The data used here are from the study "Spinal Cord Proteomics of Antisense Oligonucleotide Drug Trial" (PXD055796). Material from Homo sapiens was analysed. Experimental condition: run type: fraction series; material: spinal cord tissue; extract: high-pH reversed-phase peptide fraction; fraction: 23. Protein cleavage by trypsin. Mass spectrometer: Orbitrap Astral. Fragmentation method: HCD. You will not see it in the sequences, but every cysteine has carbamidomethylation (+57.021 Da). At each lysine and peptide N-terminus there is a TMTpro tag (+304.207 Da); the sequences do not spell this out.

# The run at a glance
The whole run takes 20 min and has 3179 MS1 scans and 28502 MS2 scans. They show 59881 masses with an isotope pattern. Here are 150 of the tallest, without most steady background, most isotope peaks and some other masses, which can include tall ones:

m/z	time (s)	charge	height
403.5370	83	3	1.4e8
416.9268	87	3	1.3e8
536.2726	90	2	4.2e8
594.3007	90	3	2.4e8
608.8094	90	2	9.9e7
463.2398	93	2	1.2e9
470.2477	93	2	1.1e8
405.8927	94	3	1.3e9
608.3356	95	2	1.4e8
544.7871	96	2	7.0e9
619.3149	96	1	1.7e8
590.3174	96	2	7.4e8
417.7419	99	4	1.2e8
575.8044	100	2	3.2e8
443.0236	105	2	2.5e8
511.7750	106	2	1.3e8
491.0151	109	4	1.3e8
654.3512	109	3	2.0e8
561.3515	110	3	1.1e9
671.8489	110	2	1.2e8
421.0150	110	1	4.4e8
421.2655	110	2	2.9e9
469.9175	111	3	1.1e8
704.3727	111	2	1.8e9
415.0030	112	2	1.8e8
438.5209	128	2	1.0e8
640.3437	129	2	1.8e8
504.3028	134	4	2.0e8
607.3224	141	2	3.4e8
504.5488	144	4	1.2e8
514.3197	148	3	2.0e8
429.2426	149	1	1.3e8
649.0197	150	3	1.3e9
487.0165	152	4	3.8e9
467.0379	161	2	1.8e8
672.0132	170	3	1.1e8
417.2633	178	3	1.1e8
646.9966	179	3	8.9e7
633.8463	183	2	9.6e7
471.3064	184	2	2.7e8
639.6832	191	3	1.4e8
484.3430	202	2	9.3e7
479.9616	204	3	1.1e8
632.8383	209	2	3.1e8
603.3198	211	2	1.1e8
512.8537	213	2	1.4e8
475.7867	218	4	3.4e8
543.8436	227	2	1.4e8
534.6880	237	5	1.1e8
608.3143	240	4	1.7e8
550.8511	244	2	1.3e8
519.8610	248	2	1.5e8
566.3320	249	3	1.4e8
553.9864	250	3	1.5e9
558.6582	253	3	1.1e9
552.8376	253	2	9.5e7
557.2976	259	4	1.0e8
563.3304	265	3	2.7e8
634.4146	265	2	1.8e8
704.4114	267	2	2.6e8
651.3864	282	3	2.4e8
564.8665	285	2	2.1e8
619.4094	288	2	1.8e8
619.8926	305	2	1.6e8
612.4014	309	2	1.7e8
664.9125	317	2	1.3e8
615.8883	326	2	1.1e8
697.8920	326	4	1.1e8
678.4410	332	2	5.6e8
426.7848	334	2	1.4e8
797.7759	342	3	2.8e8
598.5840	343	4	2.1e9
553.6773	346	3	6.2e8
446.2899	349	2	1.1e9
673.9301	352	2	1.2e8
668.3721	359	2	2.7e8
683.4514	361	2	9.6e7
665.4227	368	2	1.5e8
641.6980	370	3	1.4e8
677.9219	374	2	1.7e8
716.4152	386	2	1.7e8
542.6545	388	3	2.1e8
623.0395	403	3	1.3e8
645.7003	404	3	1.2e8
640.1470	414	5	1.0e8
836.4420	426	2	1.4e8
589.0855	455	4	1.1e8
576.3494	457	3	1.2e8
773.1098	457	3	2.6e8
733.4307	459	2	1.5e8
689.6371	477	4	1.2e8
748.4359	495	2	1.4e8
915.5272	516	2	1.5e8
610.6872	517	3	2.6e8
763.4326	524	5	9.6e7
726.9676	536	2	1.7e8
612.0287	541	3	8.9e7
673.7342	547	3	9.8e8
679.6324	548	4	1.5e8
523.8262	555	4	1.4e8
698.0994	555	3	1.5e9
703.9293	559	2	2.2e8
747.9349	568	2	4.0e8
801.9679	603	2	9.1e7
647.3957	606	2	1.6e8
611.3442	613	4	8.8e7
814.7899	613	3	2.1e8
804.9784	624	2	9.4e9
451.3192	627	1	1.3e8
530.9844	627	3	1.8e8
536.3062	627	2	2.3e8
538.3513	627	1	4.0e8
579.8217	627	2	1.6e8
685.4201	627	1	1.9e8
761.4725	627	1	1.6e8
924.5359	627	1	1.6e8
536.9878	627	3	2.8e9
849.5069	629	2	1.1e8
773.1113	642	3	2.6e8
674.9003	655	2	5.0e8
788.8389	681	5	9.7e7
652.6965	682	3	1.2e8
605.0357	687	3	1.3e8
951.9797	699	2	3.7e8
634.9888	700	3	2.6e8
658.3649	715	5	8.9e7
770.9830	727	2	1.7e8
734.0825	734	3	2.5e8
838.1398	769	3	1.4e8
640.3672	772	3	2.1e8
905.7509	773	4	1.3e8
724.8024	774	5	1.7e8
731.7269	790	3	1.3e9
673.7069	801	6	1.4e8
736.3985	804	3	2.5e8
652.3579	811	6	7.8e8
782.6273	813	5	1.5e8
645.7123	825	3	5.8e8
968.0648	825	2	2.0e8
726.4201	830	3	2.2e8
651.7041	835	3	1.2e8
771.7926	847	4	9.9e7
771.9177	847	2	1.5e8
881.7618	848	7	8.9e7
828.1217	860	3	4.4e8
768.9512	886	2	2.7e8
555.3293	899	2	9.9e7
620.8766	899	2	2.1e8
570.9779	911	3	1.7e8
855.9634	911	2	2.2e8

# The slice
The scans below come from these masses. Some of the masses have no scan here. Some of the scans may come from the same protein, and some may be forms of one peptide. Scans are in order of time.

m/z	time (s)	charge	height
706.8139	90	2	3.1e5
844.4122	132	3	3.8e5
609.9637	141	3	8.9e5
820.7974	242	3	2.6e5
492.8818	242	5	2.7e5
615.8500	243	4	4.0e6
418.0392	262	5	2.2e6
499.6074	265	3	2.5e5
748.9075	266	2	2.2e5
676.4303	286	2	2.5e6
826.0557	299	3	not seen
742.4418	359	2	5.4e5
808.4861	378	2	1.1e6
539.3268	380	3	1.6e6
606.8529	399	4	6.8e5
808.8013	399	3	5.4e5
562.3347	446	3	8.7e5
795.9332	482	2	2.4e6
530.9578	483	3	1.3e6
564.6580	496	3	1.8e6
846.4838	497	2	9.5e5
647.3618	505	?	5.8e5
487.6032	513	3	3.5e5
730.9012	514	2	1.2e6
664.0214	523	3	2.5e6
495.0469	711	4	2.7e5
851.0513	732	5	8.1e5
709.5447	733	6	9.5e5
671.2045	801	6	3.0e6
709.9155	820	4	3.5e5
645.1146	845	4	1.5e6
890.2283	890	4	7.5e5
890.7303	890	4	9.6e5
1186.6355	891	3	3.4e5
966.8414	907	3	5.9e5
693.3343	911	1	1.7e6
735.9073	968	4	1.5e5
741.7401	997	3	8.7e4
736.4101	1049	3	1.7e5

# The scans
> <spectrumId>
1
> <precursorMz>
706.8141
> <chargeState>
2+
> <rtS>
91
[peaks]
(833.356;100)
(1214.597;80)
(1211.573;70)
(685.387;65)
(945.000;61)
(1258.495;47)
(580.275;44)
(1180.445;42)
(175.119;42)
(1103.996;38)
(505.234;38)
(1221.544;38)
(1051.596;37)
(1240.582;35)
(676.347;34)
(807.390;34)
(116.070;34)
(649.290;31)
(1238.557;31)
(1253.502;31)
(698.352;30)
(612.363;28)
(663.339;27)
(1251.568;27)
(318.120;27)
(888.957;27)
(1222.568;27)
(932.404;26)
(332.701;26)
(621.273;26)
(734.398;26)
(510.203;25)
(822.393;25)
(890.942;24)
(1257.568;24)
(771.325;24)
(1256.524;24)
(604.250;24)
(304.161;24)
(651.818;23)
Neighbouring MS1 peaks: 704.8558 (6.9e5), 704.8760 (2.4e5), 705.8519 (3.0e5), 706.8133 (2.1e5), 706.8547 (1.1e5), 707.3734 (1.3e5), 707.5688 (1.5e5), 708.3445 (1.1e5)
Matched peaks: 175.119 is y1, 318.120 is y2-NH3, 580.275 is b2, 604.250 is y5-NH3, 621.273 is y5, 833.356 is y7, 932.404 is b6-H2O
Peptide call: CDPDTGQCR
Est. probability: 0.90
Also possible: nothing close

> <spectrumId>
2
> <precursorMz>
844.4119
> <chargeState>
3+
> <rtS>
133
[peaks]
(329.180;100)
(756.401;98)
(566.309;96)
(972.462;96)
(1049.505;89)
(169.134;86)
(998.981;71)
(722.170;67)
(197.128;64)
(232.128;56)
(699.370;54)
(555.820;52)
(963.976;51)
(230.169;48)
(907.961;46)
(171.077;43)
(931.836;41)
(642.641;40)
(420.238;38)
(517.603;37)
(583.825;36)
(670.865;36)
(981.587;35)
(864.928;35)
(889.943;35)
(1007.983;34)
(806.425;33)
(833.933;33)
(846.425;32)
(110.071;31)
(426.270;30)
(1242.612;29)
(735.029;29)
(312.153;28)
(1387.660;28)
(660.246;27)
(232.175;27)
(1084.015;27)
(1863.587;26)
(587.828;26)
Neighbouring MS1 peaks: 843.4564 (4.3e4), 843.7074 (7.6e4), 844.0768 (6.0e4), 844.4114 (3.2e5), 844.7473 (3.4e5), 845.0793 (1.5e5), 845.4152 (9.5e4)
Matched peaks: 169.134 is int(PV-CO), 197.128 is int(PV), 232.128 is y2, 312.153 is y3-NH3, 329.180 is y3, 420.238 is b1, 555.820 is b4++, 670.865 is b6++, 699.370 is b7++, 756.401 is b8++, 972.462 is b12++, 981.587 is b3, 998.981 is b13-H2O++, 1007.983 is b13++, 1049.505 is b14-H2O++
Peptide call: DKEETEGNESSEATSPVN
Est. probability: 0.99
Also possible: nothing close

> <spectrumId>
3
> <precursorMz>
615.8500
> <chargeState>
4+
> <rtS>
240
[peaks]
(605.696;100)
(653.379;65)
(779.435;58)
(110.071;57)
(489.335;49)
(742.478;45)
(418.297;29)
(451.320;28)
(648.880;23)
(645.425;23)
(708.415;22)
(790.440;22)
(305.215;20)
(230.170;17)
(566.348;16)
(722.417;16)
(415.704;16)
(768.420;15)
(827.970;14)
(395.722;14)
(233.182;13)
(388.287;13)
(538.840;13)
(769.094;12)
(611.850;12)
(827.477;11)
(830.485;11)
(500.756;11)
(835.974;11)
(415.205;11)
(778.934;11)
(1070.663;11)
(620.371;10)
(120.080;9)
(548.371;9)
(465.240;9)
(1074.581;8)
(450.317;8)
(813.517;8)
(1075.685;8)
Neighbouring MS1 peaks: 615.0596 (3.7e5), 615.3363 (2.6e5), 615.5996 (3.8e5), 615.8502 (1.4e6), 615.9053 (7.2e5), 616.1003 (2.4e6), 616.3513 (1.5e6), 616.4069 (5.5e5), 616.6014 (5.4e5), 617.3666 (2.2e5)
Matched peaks: 110.071 is immonium H, 120.080 is immonium F, 305.215 is whole tag, 395.722 is y4++, 451.320 is y1, 538.840 is b5++, 566.348 is y2, 611.850 is b6-NH3++, 620.371 is b6++, 648.880 is b7++, 653.379 is y3, 722.417 is b8++, 779.435 is b9++, 790.440 is y4, 827.477 is b10-NH3++, 835.974 is b10++
Peptide call: KGPQGYGFNLHSDK
Est. probability: 0.99
Also possible: nothing close

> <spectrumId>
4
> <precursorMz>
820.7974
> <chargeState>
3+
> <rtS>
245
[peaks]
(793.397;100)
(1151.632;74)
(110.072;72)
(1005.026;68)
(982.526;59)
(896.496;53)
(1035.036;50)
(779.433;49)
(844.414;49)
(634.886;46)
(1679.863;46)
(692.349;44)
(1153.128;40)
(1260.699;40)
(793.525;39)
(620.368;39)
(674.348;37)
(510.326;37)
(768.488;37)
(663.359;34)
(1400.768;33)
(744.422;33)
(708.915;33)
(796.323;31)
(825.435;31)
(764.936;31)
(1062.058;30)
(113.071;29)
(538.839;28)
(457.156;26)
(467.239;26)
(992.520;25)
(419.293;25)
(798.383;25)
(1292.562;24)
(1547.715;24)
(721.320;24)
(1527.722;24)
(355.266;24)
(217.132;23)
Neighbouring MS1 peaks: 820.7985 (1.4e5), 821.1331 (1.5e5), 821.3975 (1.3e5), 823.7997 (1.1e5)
Same neutral mass as scan 3, at another charge and at about the same time. Recurring here: scan 3's b5++, b6++ and b9++.
Matched peaks: 110.072 is immonium H, 510.326 is b4++, 538.839 is b5++, 620.368 is b6++, 779.433 is b9++
Peptide call: KGPQGYGFNLHSDK
Est. probability: 0.90
Also possible: nothing close

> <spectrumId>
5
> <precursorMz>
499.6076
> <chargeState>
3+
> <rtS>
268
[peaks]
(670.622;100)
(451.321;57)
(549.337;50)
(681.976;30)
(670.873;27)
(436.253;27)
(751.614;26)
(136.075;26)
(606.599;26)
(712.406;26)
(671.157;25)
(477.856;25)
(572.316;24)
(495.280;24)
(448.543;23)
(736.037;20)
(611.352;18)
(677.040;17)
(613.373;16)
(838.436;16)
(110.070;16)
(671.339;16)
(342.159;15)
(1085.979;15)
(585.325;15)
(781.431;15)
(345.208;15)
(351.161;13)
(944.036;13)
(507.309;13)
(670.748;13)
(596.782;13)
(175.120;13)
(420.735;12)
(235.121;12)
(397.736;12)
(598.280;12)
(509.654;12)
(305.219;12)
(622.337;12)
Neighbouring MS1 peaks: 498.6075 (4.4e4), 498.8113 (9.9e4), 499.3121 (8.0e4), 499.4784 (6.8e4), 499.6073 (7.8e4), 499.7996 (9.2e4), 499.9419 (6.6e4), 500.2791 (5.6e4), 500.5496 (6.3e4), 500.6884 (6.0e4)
Matched peaks: 136.075 is immonium Y, 436.253 is b1, 451.321 is y1, 549.337 is b2, 611.352 is y2, 712.406 is b3, 781.431 is b4-H2O
Peptide call: MLYSSCK
Est. probability: 0.98
Also possible: nothing close

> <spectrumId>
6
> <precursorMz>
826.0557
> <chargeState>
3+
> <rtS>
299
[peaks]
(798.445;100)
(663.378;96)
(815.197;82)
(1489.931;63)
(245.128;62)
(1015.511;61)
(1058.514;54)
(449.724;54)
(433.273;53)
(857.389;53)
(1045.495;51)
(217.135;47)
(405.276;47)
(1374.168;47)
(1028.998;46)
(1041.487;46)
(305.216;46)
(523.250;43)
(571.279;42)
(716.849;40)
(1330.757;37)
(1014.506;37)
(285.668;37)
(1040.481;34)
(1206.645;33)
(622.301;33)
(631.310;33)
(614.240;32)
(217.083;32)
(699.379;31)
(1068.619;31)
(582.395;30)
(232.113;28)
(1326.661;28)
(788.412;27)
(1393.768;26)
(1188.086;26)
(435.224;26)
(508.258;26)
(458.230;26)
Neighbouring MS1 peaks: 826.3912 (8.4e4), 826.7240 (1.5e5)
Matched peaks: no ion series assigned
Peptide call: unknown

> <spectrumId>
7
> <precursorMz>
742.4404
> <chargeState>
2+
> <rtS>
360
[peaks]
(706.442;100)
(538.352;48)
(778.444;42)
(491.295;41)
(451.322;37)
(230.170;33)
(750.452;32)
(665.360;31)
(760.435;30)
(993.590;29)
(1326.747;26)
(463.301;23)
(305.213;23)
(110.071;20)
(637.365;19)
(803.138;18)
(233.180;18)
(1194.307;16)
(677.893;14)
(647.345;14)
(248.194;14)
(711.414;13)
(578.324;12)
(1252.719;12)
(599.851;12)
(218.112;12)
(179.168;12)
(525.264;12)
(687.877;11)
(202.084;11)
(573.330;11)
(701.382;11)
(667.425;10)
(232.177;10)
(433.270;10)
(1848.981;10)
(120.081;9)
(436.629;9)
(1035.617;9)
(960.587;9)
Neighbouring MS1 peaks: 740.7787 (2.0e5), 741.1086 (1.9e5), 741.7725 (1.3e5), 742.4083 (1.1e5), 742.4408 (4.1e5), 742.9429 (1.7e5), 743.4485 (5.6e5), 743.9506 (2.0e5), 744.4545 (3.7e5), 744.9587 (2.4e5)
Matched peaks: 305.213 is whole tag, 451.322 is y1, 463.301 is a1, 491.295 is b1, 538.352 is y2, 578.324 is b2, 637.365 is a3, 647.345 is b3-H2O, 665.360 is b3, 706.442 is y4, 750.452 is a4, 760.435 is b4-H2O, 778.444 is b4, 993.590 is y7
Peptide call: WSSIPASK
Est. probability: 0.99
Also possible: nothing close

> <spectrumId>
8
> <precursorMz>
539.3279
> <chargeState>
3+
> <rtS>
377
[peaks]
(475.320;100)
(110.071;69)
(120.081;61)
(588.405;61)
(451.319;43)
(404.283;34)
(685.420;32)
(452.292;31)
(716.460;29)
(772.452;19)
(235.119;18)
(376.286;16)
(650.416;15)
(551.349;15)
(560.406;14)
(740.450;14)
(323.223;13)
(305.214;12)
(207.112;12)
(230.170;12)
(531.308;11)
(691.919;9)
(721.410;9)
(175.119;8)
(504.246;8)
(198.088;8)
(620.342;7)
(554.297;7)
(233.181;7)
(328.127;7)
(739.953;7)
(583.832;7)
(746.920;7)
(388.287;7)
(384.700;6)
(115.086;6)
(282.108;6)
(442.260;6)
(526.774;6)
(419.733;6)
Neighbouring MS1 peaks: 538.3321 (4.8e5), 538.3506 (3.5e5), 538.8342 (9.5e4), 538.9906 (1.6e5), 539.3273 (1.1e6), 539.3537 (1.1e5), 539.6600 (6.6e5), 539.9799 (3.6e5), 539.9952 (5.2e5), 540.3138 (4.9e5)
Matched peaks: 120.081 is immonium F, 305.214 is whole tag, 376.286 is a1, 404.283 is b1, 451.319 is y1, 475.320 is b2, 560.406 is a3, 588.405 is b3, 685.420 is y3, 716.460 is b4, 772.452 is y4
Peptide call: VALQQSFSK
Est. probability: 0.99
Also possible: nothing close

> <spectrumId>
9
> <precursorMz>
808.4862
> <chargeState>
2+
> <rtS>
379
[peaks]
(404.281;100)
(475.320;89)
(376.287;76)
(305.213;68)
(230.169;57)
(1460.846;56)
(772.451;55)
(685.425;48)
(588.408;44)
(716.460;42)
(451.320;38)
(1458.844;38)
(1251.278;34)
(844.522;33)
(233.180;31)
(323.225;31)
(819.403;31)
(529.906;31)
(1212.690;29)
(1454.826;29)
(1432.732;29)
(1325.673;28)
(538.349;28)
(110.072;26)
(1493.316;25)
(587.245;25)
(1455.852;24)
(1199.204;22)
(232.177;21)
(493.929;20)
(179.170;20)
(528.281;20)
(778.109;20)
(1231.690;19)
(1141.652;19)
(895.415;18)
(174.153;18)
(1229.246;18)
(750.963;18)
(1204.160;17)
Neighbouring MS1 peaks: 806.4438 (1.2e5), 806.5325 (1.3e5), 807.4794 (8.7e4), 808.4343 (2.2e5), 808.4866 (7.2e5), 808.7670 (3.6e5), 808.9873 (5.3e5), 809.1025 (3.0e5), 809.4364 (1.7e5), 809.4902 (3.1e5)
The same neutral mass as scan 8, at another charge and at about the same time. The peaks in common include that scan's b1, b2, b3, b4, y1, y3 and y4.
Matched peaks: 305.213 is whole tag, 376.287 is a1, 404.281 is b1, 451.320 is y1, 475.320 is b2, 538.349 is y2, 588.408 is b3, 685.425 is y3, 716.460 is b4, 772.451 is y4, 844.522 is b5, 1141.652 is y7, 1212.690 is y8
Peptide call: VALQQSFSK
Est. probability: 0.99
Also possible: nothing close

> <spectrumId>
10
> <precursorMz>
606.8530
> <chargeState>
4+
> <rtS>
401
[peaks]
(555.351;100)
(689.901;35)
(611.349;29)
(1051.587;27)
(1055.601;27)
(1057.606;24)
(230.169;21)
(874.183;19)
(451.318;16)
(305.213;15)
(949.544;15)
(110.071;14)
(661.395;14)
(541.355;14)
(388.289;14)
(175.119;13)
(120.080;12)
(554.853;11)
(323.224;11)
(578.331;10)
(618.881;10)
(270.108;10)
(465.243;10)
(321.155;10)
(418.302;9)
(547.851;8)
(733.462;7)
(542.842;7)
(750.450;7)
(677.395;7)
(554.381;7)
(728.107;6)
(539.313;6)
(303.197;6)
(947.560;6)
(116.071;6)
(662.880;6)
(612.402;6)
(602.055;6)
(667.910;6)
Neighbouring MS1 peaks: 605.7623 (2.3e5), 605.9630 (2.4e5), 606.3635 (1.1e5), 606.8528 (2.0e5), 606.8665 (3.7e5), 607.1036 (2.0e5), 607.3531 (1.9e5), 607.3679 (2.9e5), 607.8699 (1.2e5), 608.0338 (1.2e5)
Matched peaks: 270.108 is int(PDG), 305.213 is whole tag, 451.318 is y1, 465.243 is b1, 555.351 is b4++, 578.331 is b2, 611.349 is y2, 661.395 is b6++, 677.395 is b3, 689.901 is b7++, 949.544 is y5
Peptide call: CIVKPDGPPQLCK
Est. probability: 0.99
Also possible: nothing close

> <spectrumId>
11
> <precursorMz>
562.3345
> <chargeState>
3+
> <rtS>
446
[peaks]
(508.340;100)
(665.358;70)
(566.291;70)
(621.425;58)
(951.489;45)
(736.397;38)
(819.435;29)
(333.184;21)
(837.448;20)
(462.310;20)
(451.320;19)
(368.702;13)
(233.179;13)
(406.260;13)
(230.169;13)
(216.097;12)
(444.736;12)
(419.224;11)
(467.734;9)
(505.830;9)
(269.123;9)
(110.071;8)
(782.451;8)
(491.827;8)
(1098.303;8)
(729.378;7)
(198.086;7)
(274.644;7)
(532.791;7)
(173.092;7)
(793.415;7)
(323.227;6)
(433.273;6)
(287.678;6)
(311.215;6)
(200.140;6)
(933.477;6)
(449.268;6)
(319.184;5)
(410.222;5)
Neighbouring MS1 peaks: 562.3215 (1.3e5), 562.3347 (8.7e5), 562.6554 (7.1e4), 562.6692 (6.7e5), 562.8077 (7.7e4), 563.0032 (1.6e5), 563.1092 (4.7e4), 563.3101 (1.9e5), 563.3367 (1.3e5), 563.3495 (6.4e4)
Matched peaks: 173.092 is int(AT), 198.086 is int(TN-H2O), 216.097 is int(TN), 311.215 is y3++, 406.260 is b1, 451.320 is y1, 508.340 is y2, 566.291 is b2, 621.425 is y3, 665.358 is b3, 736.397 is b4, 819.435 is b5-H2O, 837.448 is b5, 933.477 is b6-H2O, 951.489 is b6
Peptide call: TCVATNILGK
Est. probability: 0.99
Also possible: nothing close

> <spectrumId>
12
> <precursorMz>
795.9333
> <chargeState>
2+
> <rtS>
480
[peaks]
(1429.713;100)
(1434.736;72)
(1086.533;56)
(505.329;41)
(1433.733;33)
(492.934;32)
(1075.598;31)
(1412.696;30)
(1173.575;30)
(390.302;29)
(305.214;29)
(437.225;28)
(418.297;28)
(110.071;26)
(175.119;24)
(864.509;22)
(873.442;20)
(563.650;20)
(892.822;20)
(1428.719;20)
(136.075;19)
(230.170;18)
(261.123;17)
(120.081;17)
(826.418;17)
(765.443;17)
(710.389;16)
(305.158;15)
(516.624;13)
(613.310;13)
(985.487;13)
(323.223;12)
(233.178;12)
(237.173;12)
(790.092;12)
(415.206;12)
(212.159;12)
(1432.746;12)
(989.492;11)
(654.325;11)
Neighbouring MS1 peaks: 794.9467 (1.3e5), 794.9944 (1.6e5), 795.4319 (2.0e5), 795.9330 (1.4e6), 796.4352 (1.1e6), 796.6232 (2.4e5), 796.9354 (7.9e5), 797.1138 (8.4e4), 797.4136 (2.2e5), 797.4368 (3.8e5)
Matched peaks: 120.081 is immonium F, 136.075 is immonium Y, 175.119 is y1, 305.158 is y2-NH3, 305.214 is whole tag, 390.302 is a1, 418.297 is b1, 505.329 is b2, 613.310 is y4, 765.443 is b4, 826.418 is y6, 864.509 is b5, 989.492 is y7, 1086.533 is y8, 1173.575 is y9
Peptide call: LSPYVNYQFR
Est. probability: 0.99
Also possible: nothing close

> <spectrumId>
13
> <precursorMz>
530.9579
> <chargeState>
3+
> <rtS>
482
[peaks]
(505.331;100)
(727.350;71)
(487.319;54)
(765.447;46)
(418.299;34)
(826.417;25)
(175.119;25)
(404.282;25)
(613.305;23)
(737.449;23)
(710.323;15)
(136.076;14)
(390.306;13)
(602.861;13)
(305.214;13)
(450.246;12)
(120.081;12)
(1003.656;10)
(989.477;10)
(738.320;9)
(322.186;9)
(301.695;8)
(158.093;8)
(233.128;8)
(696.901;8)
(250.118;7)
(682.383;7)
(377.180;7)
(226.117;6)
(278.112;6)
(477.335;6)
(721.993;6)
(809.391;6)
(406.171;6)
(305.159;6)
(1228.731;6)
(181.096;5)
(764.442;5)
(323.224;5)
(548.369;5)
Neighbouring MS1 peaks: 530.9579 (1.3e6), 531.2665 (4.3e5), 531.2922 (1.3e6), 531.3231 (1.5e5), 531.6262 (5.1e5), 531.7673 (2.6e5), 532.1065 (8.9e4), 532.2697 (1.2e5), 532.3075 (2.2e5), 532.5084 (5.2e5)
Same neutral mass as scan 12, at another charge and at about the same time. The peaks in common include scan 12's b1, b2, b4, y1, y4, y6 and y7.
Matched peaks: 120.081 is immonium F, 136.076 is immonium Y, 158.093 is y1-NH3, 175.119 is y1, 250.118 is int(NY-CO), 278.112 is int(NY), 305.159 is y2-NH3, 305.214 is whole tag, 322.186 is y2, 377.180 is int(YVN), 390.306 is a1, 406.171 is int(NYQ), 418.299 is b1, 450.246 is y3, 477.335 is a2, 487.319 is b2-H2O, 505.331 is b2, 613.305 is y4, 710.323 is y5-NH3, 727.350 is y5, 737.449 is a4, 765.447 is b4, 809.391 is y6-NH3, 826.417 is y6, 989.477 is y7
Peptide call: LSPYVNYQFR
Est. probability: 0.99
Also possible: nothing close

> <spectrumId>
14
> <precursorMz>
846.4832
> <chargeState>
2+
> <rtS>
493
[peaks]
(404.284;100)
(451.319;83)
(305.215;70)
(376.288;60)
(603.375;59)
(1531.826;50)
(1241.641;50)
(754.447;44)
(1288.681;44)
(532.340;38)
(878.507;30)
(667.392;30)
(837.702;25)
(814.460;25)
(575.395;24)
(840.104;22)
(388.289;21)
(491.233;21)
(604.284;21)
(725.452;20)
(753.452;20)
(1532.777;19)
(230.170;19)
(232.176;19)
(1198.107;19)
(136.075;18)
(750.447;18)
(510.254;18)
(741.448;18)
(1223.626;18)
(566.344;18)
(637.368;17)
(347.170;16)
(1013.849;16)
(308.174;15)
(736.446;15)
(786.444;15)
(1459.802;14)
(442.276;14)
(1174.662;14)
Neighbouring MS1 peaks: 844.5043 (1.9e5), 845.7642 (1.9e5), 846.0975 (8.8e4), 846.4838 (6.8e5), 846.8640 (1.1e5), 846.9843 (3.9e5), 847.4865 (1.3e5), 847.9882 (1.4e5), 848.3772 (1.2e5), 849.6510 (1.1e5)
Matched peaks: 305.215 is whole tag, 347.170 is int(QAF), 376.288 is a1, 404.284 is b1, 451.319 is y1, 532.340 is b2, 566.344 is y2, 603.375 is b3, 667.392 is y3, 750.447 is b4, 814.460 is y4, 878.507 is b5, 1223.626 is b8-H2O, 1241.641 is b8, 1288.681 is y8
Peptide call: VQAFQFTDK
Est. probability: 0.99
Also possible: nothing close

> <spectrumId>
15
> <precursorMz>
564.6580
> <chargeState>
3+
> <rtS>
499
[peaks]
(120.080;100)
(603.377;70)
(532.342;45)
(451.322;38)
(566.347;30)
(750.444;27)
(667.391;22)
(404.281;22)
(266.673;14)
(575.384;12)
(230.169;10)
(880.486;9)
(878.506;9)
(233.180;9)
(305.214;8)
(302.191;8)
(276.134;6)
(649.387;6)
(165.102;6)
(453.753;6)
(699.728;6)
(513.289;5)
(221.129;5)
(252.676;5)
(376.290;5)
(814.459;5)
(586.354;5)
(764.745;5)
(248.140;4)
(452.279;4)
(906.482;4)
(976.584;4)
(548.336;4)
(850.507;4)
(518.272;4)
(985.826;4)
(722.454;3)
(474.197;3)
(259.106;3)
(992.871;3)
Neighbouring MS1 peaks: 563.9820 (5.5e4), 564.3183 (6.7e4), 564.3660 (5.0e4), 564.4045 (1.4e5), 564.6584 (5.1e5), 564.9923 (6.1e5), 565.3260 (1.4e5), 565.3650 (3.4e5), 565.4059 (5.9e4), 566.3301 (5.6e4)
The same neutral mass as scan 14, in a different charge state and at about the same time. The peaks in common include scan 14's b2, b3, b4, b5, y1, y2, y3 and y4.
Matched peaks: 120.080 is immonium F, 248.140 is int(FQ-CO), 276.134 is int(FQ), 305.214 is whole tag, 376.290 is a1, 404.281 is b1, 451.322 is y1, 532.342 is b2, 548.336 is y2-H2O, 566.347 is y2, 575.384 is a3, 586.354 is b3-NH3, 603.377 is b3, 649.387 is y3-H2O, 667.391 is y3, 722.454 is a4, 750.444 is b4, 814.459 is y4, 850.507 is a5, 878.506 is b5
Peptide call: VQAFQFTDK
Est. probability: 0.99
Also possible: nothing close

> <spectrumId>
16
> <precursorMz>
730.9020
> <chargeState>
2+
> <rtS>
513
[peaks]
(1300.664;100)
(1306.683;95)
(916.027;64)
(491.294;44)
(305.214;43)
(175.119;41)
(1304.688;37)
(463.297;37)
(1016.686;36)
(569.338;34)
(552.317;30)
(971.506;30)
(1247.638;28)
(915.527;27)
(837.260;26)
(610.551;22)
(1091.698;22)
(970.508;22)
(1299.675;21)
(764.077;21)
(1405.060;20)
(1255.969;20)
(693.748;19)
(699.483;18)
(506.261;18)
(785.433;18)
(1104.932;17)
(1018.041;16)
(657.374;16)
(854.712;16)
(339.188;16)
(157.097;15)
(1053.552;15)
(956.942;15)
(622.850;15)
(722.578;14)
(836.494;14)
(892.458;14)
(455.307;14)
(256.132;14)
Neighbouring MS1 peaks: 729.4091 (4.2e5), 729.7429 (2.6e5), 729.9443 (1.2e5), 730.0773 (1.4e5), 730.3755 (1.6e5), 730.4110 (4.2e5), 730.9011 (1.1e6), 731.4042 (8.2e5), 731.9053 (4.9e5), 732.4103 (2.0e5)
Matched peaks: 175.119 is y1, 305.214 is whole tag, 463.297 is a1, 491.294 is b1, 552.317 is y5-NH3, 569.338 is y5, 892.458 is b4, 970.508 is y8, 971.506 is b5-H2O
Peptide call: WWQSPPLSR
Est. probability: 0.90
Also possible: nothing close

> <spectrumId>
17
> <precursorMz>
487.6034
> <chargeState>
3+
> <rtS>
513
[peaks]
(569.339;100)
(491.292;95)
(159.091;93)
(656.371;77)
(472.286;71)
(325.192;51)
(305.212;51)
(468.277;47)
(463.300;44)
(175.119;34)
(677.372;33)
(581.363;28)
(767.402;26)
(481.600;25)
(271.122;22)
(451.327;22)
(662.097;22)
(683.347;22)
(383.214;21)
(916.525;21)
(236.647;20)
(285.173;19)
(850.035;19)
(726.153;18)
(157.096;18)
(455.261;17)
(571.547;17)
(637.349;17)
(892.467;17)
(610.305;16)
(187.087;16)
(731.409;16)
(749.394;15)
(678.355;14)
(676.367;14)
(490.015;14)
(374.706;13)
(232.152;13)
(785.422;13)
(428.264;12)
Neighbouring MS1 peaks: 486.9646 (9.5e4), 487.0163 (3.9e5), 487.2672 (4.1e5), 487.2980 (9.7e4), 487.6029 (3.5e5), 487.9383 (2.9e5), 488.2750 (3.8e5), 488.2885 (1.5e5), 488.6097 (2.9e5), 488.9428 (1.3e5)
The same neutral mass as scan 16, in a different charge state and at about the same time. Shared peaks include that scan's b1, b4, y1 and y5.
Matched peaks: 159.091 is immonium W, 175.119 is y1, 236.647 is y4++, 285.173 is y5++, 305.212 is whole tag, 455.261 is y4-NH3, 463.300 is a1, 472.286 is y4, 481.600 is prec-H2O+++, 491.292 is b1, 569.339 is y5, 656.371 is y6, 677.372 is b2, 767.402 is y7-NH3, 892.467 is b4
Peptide call: WWQSPPLSR
Est. probability: 0.99
Also possible: nothing close

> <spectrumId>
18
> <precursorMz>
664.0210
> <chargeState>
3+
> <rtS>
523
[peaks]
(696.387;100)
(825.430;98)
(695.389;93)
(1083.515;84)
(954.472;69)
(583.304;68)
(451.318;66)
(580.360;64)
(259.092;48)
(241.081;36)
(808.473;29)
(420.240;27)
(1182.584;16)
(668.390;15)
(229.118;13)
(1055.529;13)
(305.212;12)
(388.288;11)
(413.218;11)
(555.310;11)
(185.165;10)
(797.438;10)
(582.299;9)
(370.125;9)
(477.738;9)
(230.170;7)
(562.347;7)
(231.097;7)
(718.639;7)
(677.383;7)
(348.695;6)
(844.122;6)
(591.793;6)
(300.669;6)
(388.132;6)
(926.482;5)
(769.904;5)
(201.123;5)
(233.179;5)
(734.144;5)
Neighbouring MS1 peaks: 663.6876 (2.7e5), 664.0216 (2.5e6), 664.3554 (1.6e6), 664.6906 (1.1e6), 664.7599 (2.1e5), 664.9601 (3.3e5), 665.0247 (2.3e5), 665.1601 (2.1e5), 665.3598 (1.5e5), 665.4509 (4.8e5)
Matched peaks: 201.123 is int(EV-CO), 229.118 is int(EV), 231.097 is int(EE-CO), 241.081 is int(EE-H2O), 259.092 is int(EE), 305.212 is whole tag, 370.125 is int(EEE-H2O), 388.132 is int(EEE), 420.240 is b1, 451.318 is y1, 555.310 is a2, 562.347 is y2-H2O, 580.360 is y2, 583.304 is b2, 668.390 is a3, 677.383 is y3-H2O, 695.389 is y3, 696.387 is b3, 797.438 is a4, 808.473 is y4, 825.430 is b4, 926.482 is a5, 954.472 is b5, 1083.515 is b6, 1182.584 is b7
Peptide call: DYIEEEVIDEK
Est. probability: 0.99
Also possible: nothing close

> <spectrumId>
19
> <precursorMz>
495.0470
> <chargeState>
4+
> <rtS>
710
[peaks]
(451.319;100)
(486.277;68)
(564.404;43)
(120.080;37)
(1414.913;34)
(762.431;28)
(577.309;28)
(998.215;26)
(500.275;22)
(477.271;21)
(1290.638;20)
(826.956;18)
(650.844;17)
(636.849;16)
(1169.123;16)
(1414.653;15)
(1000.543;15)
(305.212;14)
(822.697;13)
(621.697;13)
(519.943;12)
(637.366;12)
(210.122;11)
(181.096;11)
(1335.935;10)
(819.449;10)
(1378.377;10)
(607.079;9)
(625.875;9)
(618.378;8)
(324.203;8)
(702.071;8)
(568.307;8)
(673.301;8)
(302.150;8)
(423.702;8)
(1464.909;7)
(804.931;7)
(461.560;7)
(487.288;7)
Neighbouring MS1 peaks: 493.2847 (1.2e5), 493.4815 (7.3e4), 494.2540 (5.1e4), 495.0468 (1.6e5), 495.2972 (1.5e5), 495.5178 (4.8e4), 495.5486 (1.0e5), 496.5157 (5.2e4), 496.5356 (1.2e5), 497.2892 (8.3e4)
Matched peaks: 120.080 is immonium F, 302.150 is int(PGF), 305.212 is whole tag, 451.319 is y1, 564.404 is y2, 762.431 is b5, 819.449 is b6
Peptide call: LTGADGT[-18.0106]PPGFLLK
Est. probability: 0.40
Also possible: another sequence or form, 0.60

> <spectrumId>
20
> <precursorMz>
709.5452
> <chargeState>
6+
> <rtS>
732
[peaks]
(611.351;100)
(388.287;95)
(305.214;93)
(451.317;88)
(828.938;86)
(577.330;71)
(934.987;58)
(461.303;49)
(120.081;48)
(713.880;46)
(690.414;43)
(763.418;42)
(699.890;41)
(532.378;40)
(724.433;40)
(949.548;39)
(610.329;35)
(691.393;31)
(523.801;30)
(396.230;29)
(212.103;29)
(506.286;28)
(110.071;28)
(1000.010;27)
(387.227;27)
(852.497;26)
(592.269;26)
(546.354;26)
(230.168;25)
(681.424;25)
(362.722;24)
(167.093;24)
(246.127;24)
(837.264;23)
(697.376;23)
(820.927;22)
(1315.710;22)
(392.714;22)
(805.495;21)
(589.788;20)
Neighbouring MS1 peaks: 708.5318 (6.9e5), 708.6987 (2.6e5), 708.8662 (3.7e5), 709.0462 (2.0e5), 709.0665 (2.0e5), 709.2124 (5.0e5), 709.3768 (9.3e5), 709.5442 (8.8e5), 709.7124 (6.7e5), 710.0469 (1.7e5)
Matched peaks: 110.071 is immonium H, 212.103 is int(PGG), 305.214 is whole tag, 362.722 is y3++, 451.317 is y1, 506.286 is b2, 523.801 is y6++, 532.378 is int(VK), 577.330 is b3, 592.269 is int(PDGPPQ), 611.351 is y2, 690.414 is b4, 713.880 is b11++, 724.433 is y3, 763.418 is b12++, 805.495 is int(CIVK), 828.938 is b13++, 852.497 is y4, 949.548 is y5, 1000.010 is b17++, 1315.710 is y9
Peptide call: NSALTVQDVGHVMPGGMMCIVKPDGPPQLCK at M+3
Est. probability: 0.90
Also possible: nothing close

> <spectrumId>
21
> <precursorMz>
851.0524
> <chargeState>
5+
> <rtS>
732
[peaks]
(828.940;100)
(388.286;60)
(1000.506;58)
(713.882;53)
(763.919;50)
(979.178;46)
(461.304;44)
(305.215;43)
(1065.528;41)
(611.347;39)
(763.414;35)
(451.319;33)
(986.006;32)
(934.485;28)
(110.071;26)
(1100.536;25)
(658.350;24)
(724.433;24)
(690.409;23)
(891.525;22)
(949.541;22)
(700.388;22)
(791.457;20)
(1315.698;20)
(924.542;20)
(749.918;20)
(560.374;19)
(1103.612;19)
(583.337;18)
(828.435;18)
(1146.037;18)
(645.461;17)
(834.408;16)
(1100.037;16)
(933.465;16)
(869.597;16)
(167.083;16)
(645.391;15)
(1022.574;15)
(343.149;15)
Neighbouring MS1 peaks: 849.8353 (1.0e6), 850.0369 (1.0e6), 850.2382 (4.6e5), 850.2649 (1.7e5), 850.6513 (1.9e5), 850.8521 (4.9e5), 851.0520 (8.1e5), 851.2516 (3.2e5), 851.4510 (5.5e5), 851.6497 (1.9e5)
Matched peaks: 110.071 is immonium H, 305.215 is whole tag, 451.319 is y1, 583.337 is y10+++, 611.347 is y2, 645.391 is int(KPD), 645.461 is int(IVK), 658.350 is y9++, 690.409 is b4, 713.882 is b11++, 724.433 is y3, 763.414 is b12++, 763.919 is b12++ 13C, 791.457 is b5, 828.940 is b13++, 934.485 is b16++, 949.541 is y5, 1065.528 is b18++, 1103.612 is y7, 1315.698 is y9
Peptide call: NSALTVQDVGHVMPGGMMCIVKPDGPPQLCK at M+2
Est. probability: 0.90
Also possible: nothing close

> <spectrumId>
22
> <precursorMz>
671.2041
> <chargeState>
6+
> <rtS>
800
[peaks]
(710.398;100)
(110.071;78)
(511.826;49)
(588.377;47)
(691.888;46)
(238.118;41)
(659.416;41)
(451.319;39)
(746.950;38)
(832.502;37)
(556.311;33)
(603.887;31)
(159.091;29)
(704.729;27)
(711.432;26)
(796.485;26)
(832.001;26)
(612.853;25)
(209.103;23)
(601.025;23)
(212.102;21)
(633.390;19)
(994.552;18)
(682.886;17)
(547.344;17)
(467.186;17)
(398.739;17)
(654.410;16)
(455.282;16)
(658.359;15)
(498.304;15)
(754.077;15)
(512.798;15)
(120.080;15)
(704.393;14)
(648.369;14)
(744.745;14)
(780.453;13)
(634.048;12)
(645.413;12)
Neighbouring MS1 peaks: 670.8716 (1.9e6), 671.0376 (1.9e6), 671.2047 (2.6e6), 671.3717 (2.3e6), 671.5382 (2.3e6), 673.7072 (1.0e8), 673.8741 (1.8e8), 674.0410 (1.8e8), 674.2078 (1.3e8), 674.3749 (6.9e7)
Matched peaks: 110.071 is immonium H, 159.091 is immonium W, 398.739 is y4++, 451.319 is y1, 588.377 is y2, 659.416 is y3, 796.485 is y4
Peptide call: M[+15.9949]HTISVPYSVMKTCPLSWVQRVHAHK at M+1
Est. probability: 0.35
Also possible: MHTISVPYSVM[+15.9949]KTCPLSWVQRVHAHK at M+1, 0.15; another sequence or form, 0.50
Same sequence; the site is what is uncertain.

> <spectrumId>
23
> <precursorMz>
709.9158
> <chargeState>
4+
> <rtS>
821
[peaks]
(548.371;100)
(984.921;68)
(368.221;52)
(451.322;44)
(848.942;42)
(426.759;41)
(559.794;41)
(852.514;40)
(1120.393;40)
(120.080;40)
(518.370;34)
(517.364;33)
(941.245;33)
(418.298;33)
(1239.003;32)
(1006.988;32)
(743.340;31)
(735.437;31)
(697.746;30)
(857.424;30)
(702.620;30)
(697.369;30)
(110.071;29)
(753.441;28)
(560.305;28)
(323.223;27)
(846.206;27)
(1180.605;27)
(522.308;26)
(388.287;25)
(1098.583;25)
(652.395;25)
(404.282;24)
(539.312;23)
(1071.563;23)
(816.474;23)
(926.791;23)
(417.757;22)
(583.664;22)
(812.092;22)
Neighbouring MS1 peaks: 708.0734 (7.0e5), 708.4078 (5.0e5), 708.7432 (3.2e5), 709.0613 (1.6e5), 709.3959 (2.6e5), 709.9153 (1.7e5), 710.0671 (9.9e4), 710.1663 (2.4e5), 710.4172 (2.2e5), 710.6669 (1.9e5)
Matched peaks: 451.322 is y1, 539.312 is b2, 548.371 is y2, 652.395 is b3, 735.437 is b4-H2O, 753.441 is b4, 852.514 is b5
Peptide call: AYLTVLADQATPTN[+0.9840]RLAALPK
Est. probability: 0.65
Also possible: AYLTVLADQ[+0.9840]ATPTNRLAALPK, 0.20; another sequence or form, 0.15

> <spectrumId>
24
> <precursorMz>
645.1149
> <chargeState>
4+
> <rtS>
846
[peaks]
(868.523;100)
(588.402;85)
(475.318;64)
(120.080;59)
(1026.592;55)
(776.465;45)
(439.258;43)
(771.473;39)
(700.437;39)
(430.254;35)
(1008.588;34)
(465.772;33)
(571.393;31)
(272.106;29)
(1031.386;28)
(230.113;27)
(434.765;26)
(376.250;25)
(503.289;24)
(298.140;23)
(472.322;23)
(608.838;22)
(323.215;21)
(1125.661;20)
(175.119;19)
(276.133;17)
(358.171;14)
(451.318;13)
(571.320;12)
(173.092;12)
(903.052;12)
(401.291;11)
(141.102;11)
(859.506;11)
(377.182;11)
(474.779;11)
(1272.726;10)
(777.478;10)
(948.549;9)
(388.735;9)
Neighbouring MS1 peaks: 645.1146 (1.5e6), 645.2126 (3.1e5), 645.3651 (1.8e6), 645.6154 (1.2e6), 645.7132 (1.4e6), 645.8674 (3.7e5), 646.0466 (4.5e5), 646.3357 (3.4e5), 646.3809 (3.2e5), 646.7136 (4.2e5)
Matched peaks: 120.080 is immonium F, 173.092 is int(TA), 175.119 is y1, 230.113 is int(TAG), 276.133 is int(GAF), 298.140 is int(PAE), 376.250 is b1, 377.182 is int(TGAF), 401.291 is y3, 434.765 is y8++, 472.322 is y4, 475.318 is b2, 571.393 is y5, 588.402 is b3, 700.437 is y6, 771.473 is y7, 776.465 is b5, 859.506 is b6-H2O, 868.523 is y8, 948.549 is b7, 1008.588 is y10-H2O, 1026.592 is y10, 1125.661 is y11, 1272.726 is y12
Peptide call: AVIGMTAGATGAFVGTPAEVALIR
Est. probability: 0.99
Also possible: nothing close

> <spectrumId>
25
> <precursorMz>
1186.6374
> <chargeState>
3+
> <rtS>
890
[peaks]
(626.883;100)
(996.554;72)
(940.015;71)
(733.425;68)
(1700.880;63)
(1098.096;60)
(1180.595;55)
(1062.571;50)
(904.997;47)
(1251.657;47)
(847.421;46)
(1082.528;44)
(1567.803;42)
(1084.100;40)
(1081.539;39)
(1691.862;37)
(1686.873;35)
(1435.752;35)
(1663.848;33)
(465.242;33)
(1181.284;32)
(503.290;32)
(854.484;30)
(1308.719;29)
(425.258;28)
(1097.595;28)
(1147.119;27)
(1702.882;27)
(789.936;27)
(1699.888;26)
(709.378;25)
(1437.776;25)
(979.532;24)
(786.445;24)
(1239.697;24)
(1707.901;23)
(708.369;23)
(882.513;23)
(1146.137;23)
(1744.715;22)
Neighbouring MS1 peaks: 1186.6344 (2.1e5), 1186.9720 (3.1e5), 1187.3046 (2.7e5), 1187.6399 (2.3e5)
Matched peaks: 465.242 is b1, 503.290 is y4, 626.883 is b5++, 709.378 is y13-H2O++, 789.936 is b8++, 847.421 is y7, 940.015 is b11++, 996.554 is b12++, 1081.539 is y9, 1097.595 is b14++, 1098.096 is b14++ 13C, 1180.595 is y10, 1251.657 is y11, 1435.752 is y13
Peptide call: CLELKPDNQTALMALAVSFTNESLQR
Est. probability: 0.90
Also possible: nothing close

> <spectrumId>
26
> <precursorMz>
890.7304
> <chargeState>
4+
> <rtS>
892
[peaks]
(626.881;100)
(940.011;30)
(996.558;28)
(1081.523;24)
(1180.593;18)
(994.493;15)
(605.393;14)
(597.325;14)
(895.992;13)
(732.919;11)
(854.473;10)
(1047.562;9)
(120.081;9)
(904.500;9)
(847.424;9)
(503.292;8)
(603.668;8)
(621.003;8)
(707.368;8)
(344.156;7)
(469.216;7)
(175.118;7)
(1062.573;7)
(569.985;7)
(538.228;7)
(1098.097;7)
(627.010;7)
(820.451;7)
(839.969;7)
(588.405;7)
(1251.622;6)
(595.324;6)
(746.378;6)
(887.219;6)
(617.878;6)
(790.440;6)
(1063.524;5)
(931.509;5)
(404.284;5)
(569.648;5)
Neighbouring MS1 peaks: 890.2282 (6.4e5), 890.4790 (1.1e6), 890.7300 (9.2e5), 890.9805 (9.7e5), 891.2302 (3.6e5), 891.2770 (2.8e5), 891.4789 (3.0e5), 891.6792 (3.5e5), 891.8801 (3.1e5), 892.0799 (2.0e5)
Matched peaks: 120.081 is immonium F, 175.118 is y1, 344.156 is int(NQT), 503.292 is y4, 617.878 is b5-H2O++, 626.881 is b5++, 707.368 is b3, 732.919 is b7++, 746.378 is y6, 820.451 is b4, 847.424 is y7, 904.500 is b10++, 940.011 is b11++, 994.493 is y8, 996.558 is b12++, 1081.523 is y9, 1180.593 is y10, 1251.622 is y11
Peptide call: CLELKPDNQTALMALAVSFTNESLQR at M+2
Est. probability: 0.99
Also possible: nothing close

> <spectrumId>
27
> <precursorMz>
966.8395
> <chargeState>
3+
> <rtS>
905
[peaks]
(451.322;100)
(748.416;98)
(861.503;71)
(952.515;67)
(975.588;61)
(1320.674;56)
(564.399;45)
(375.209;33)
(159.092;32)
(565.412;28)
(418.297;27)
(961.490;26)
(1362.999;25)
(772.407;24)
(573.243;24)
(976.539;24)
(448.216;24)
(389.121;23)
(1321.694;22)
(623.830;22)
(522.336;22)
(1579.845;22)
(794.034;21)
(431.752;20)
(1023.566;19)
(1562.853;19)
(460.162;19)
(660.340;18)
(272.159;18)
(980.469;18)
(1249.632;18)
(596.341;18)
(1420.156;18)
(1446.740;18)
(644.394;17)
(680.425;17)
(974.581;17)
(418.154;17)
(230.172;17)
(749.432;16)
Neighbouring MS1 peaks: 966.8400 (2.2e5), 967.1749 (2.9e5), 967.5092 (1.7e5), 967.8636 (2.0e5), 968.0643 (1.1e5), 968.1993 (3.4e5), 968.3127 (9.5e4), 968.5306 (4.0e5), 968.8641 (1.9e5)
Matched peaks: 159.092 is immonium W, 389.121 is int(CNN), 418.154 is int(WAC), 418.297 is b1, 451.322 is y1, 460.162 is int(ACNN), 564.399 is y2, 748.416 is b4, 861.503 is b5, 952.515 is y5, 974.581 is b6, 1023.566 is y6, 1249.632 is b8, 1320.674 is b9
Peptide call: LSQDILCDALQQWACNNIK
Est. probability: 0.99
Also possible: nothing close

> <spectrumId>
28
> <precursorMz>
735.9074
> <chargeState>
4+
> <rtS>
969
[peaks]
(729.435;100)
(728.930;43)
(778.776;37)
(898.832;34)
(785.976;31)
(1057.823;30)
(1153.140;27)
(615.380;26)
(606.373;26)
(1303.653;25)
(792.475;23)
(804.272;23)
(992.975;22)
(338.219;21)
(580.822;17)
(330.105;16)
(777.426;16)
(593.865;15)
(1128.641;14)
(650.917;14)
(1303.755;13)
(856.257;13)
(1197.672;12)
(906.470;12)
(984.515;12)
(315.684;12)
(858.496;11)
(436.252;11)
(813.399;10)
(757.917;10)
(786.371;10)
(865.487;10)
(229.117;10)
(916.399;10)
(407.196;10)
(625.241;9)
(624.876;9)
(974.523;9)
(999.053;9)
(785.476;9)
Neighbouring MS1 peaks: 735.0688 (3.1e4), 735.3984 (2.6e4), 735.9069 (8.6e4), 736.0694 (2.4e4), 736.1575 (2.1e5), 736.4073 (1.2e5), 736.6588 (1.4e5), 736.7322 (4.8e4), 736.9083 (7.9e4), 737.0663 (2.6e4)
Matched peaks: 606.373 is b5-H2O++, 615.380 is b5++, 729.435 is b7++, 777.426 is y7-CH4SO, 785.976 is b8++, 906.470 is y8-CH4SO
Peptide call: FKPFTVEIVDSVEAYATM[+15.9949]LR
Est. probability: 0.60
Also possible: another sequence or form, 0.40

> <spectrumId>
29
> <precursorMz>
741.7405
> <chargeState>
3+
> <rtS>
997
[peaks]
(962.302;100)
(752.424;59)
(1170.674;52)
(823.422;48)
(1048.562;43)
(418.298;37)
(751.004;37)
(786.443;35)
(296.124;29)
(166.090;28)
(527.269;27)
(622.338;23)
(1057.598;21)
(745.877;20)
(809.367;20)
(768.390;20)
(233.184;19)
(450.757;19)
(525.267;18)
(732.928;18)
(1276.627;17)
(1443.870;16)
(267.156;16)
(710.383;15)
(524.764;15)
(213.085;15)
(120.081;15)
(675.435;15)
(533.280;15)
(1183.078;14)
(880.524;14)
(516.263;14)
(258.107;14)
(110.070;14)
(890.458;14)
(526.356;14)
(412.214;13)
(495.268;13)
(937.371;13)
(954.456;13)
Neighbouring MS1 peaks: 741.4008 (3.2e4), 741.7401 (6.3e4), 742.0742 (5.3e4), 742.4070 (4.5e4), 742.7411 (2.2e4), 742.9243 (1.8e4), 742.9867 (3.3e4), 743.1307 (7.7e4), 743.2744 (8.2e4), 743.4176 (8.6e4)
Matched peaks: 786.443 is y6, 823.422 is b4, 890.458 is b5-CH4SO, 954.456 is b5, 1057.598 is y9, 1170.674 is y10
Peptide call: EELM[+15.9949]MVLASLEQLQIR
Est. probability: 0.90
Also possible: nothing close

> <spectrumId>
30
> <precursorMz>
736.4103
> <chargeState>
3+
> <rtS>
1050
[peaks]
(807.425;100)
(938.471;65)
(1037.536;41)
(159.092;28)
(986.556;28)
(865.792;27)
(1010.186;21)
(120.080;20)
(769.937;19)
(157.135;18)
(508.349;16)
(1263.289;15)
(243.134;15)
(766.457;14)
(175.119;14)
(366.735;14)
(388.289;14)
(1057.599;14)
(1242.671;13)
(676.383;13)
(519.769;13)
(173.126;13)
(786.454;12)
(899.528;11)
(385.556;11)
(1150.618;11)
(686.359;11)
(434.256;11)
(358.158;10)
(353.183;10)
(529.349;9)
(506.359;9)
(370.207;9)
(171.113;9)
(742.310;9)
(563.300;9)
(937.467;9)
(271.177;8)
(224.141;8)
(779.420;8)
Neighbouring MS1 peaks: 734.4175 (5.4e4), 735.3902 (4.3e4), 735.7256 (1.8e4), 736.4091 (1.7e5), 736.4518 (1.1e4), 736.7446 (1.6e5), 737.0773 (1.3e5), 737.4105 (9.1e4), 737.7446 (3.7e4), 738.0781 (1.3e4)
Against scan 29, the neutral mass is about 15.99 Da lighter. The peaks in common include that scan's y6 and y9. Moved by the same mass: scan 29's b4 to 807.425, b5 to 938.471.
Matched peaks: 175.119 is y1, 243.134 is int(EL), 271.177 is y2-NH3, 370.207 is int(QLQ), 434.256 is b1, 529.349 is y4, 563.300 is b2, 676.383 is b3, 786.454 is y6, 807.425 is b4, 899.528 is y7, 938.471 is b5, 986.556 is y8, 1037.536 is b6, 1057.599 is y9, 1150.618 is b7
Peptide call: EELMMVLASLEQLQIR
Est. probability: 0.99
Also possible: nothing close

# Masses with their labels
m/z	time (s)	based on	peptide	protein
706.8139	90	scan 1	CDPDTGQCR	LAMA5
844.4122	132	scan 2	DKEETEGNESSEATSPVN	NFASC
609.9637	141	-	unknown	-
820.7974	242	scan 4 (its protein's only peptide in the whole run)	KGPQGYGFNLHSDK	NHERF2 (rests on one peptide)
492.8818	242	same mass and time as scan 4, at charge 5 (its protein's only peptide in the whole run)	KGPQGYGFNLHSDK	NHERF2 (rests on one peptide)
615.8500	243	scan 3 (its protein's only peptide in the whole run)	KGPQGYGFNLHSDK	NHERF2 (rests on one peptide)
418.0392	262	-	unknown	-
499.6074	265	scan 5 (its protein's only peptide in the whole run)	MLYSSCK	TWF1 (or a close relative) (rests on one peptide)
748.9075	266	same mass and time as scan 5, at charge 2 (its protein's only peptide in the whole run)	MLYSSCK	TWF1 (or a close relative) (rests on one peptide)
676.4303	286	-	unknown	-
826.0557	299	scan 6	unknown	-
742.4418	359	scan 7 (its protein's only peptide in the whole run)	WSSIPASK	RABL6 (rests on one peptide)
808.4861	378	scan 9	VALQQSFSK	DIP2B
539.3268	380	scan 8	VALQQSFSK	DIP2B
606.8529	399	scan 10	CIVKPDGPPQLCK	DIP2B
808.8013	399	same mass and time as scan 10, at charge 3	CIVKPDGPPQLCK	DIP2B
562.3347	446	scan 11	TCVATNILGK	NFASC
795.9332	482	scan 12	LSPYVNYQFR	NFASC
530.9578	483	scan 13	LSPYVNYQFR	NFASC
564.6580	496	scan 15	VQAFQFTDK	PRDX1
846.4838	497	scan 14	VQAFQFTDK	PRDX1
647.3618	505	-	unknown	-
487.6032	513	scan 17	WWQSPPLSR	LAMA5
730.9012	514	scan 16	WWQSPPLSR	LAMA5
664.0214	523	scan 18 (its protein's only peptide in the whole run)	DYIEEEVIDEK	RAB3GAP1 (rests on one peptide)
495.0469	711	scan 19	LTGADGT[-18.0106]PPGFLLK (only a guess)	SLC25A11, if the peptide is right
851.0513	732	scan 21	NSALTVQDVGHVMPGGMMCIVKPDGPPQLCK at M+2	DIP2B
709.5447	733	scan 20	NSALTVQDVGHVMPGGMMCIVKPDGPPQLCK at M+3	DIP2B
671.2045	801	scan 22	M[+15.9949]HTISVPYSVMKTCPLSWVQRVHAHK at M+1 (only a guess)	DIP2B, if the peptide is right
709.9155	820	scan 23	AYLTVLADQATPTN[+0.9840]RLAALPK (uncertain)	NFASC
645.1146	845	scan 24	AVIGMTAGATGAFVGTPAEVALIR	SLC25A11
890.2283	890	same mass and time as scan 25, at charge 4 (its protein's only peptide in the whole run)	CLELKPDNQTALMALAVSFTNESLQR	PEX5 (rests on one peptide)
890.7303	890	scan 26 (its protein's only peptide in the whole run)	CLELKPDNQTALMALAVSFTNESLQR at M+2	PEX5 (rests on one peptide)
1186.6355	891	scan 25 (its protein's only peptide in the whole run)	CLELKPDNQTALMALAVSFTNESLQR	PEX5 (rests on one peptide)
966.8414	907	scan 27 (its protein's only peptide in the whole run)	LSQDILCDALQQWACNNIK	C2orf88 (rests on one peptide)
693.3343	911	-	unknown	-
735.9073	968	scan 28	FKPFTVEIVDSVEAYATM[+15.9949]LR (uncertain)	PGM1, if the peptide is right
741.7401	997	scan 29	EELM[+15.9949]MVLASLEQLQIR	LAMA5
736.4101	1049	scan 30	EELMMVLASLEQLQIR	LAMA5

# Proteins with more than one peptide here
- Scans 1, 16, 17, 29 and 30: 3 peptides of Laminin subunit alpha-5 (LAMA5, O15230). These scans cover residues 127-135, 553-561 and 1781-1796 of its 3695 residues.
- Scans 2, 11, 12, 13 and 23: 4 peptides of Neurofascin (NFASC, O94856). These scans cover residues 500-509, 605-625, 692-701 and 1324-1341 of its 1347 residues.
- Scans 8, 9, 10, 20 and 21: 3 peptides of Disco-interacting protein 2 homolog B (DIP2B, Q9P265). These scans cover residues 715-745 and 1292-1300 of its 1576 residues. Scan 22 may belong here too.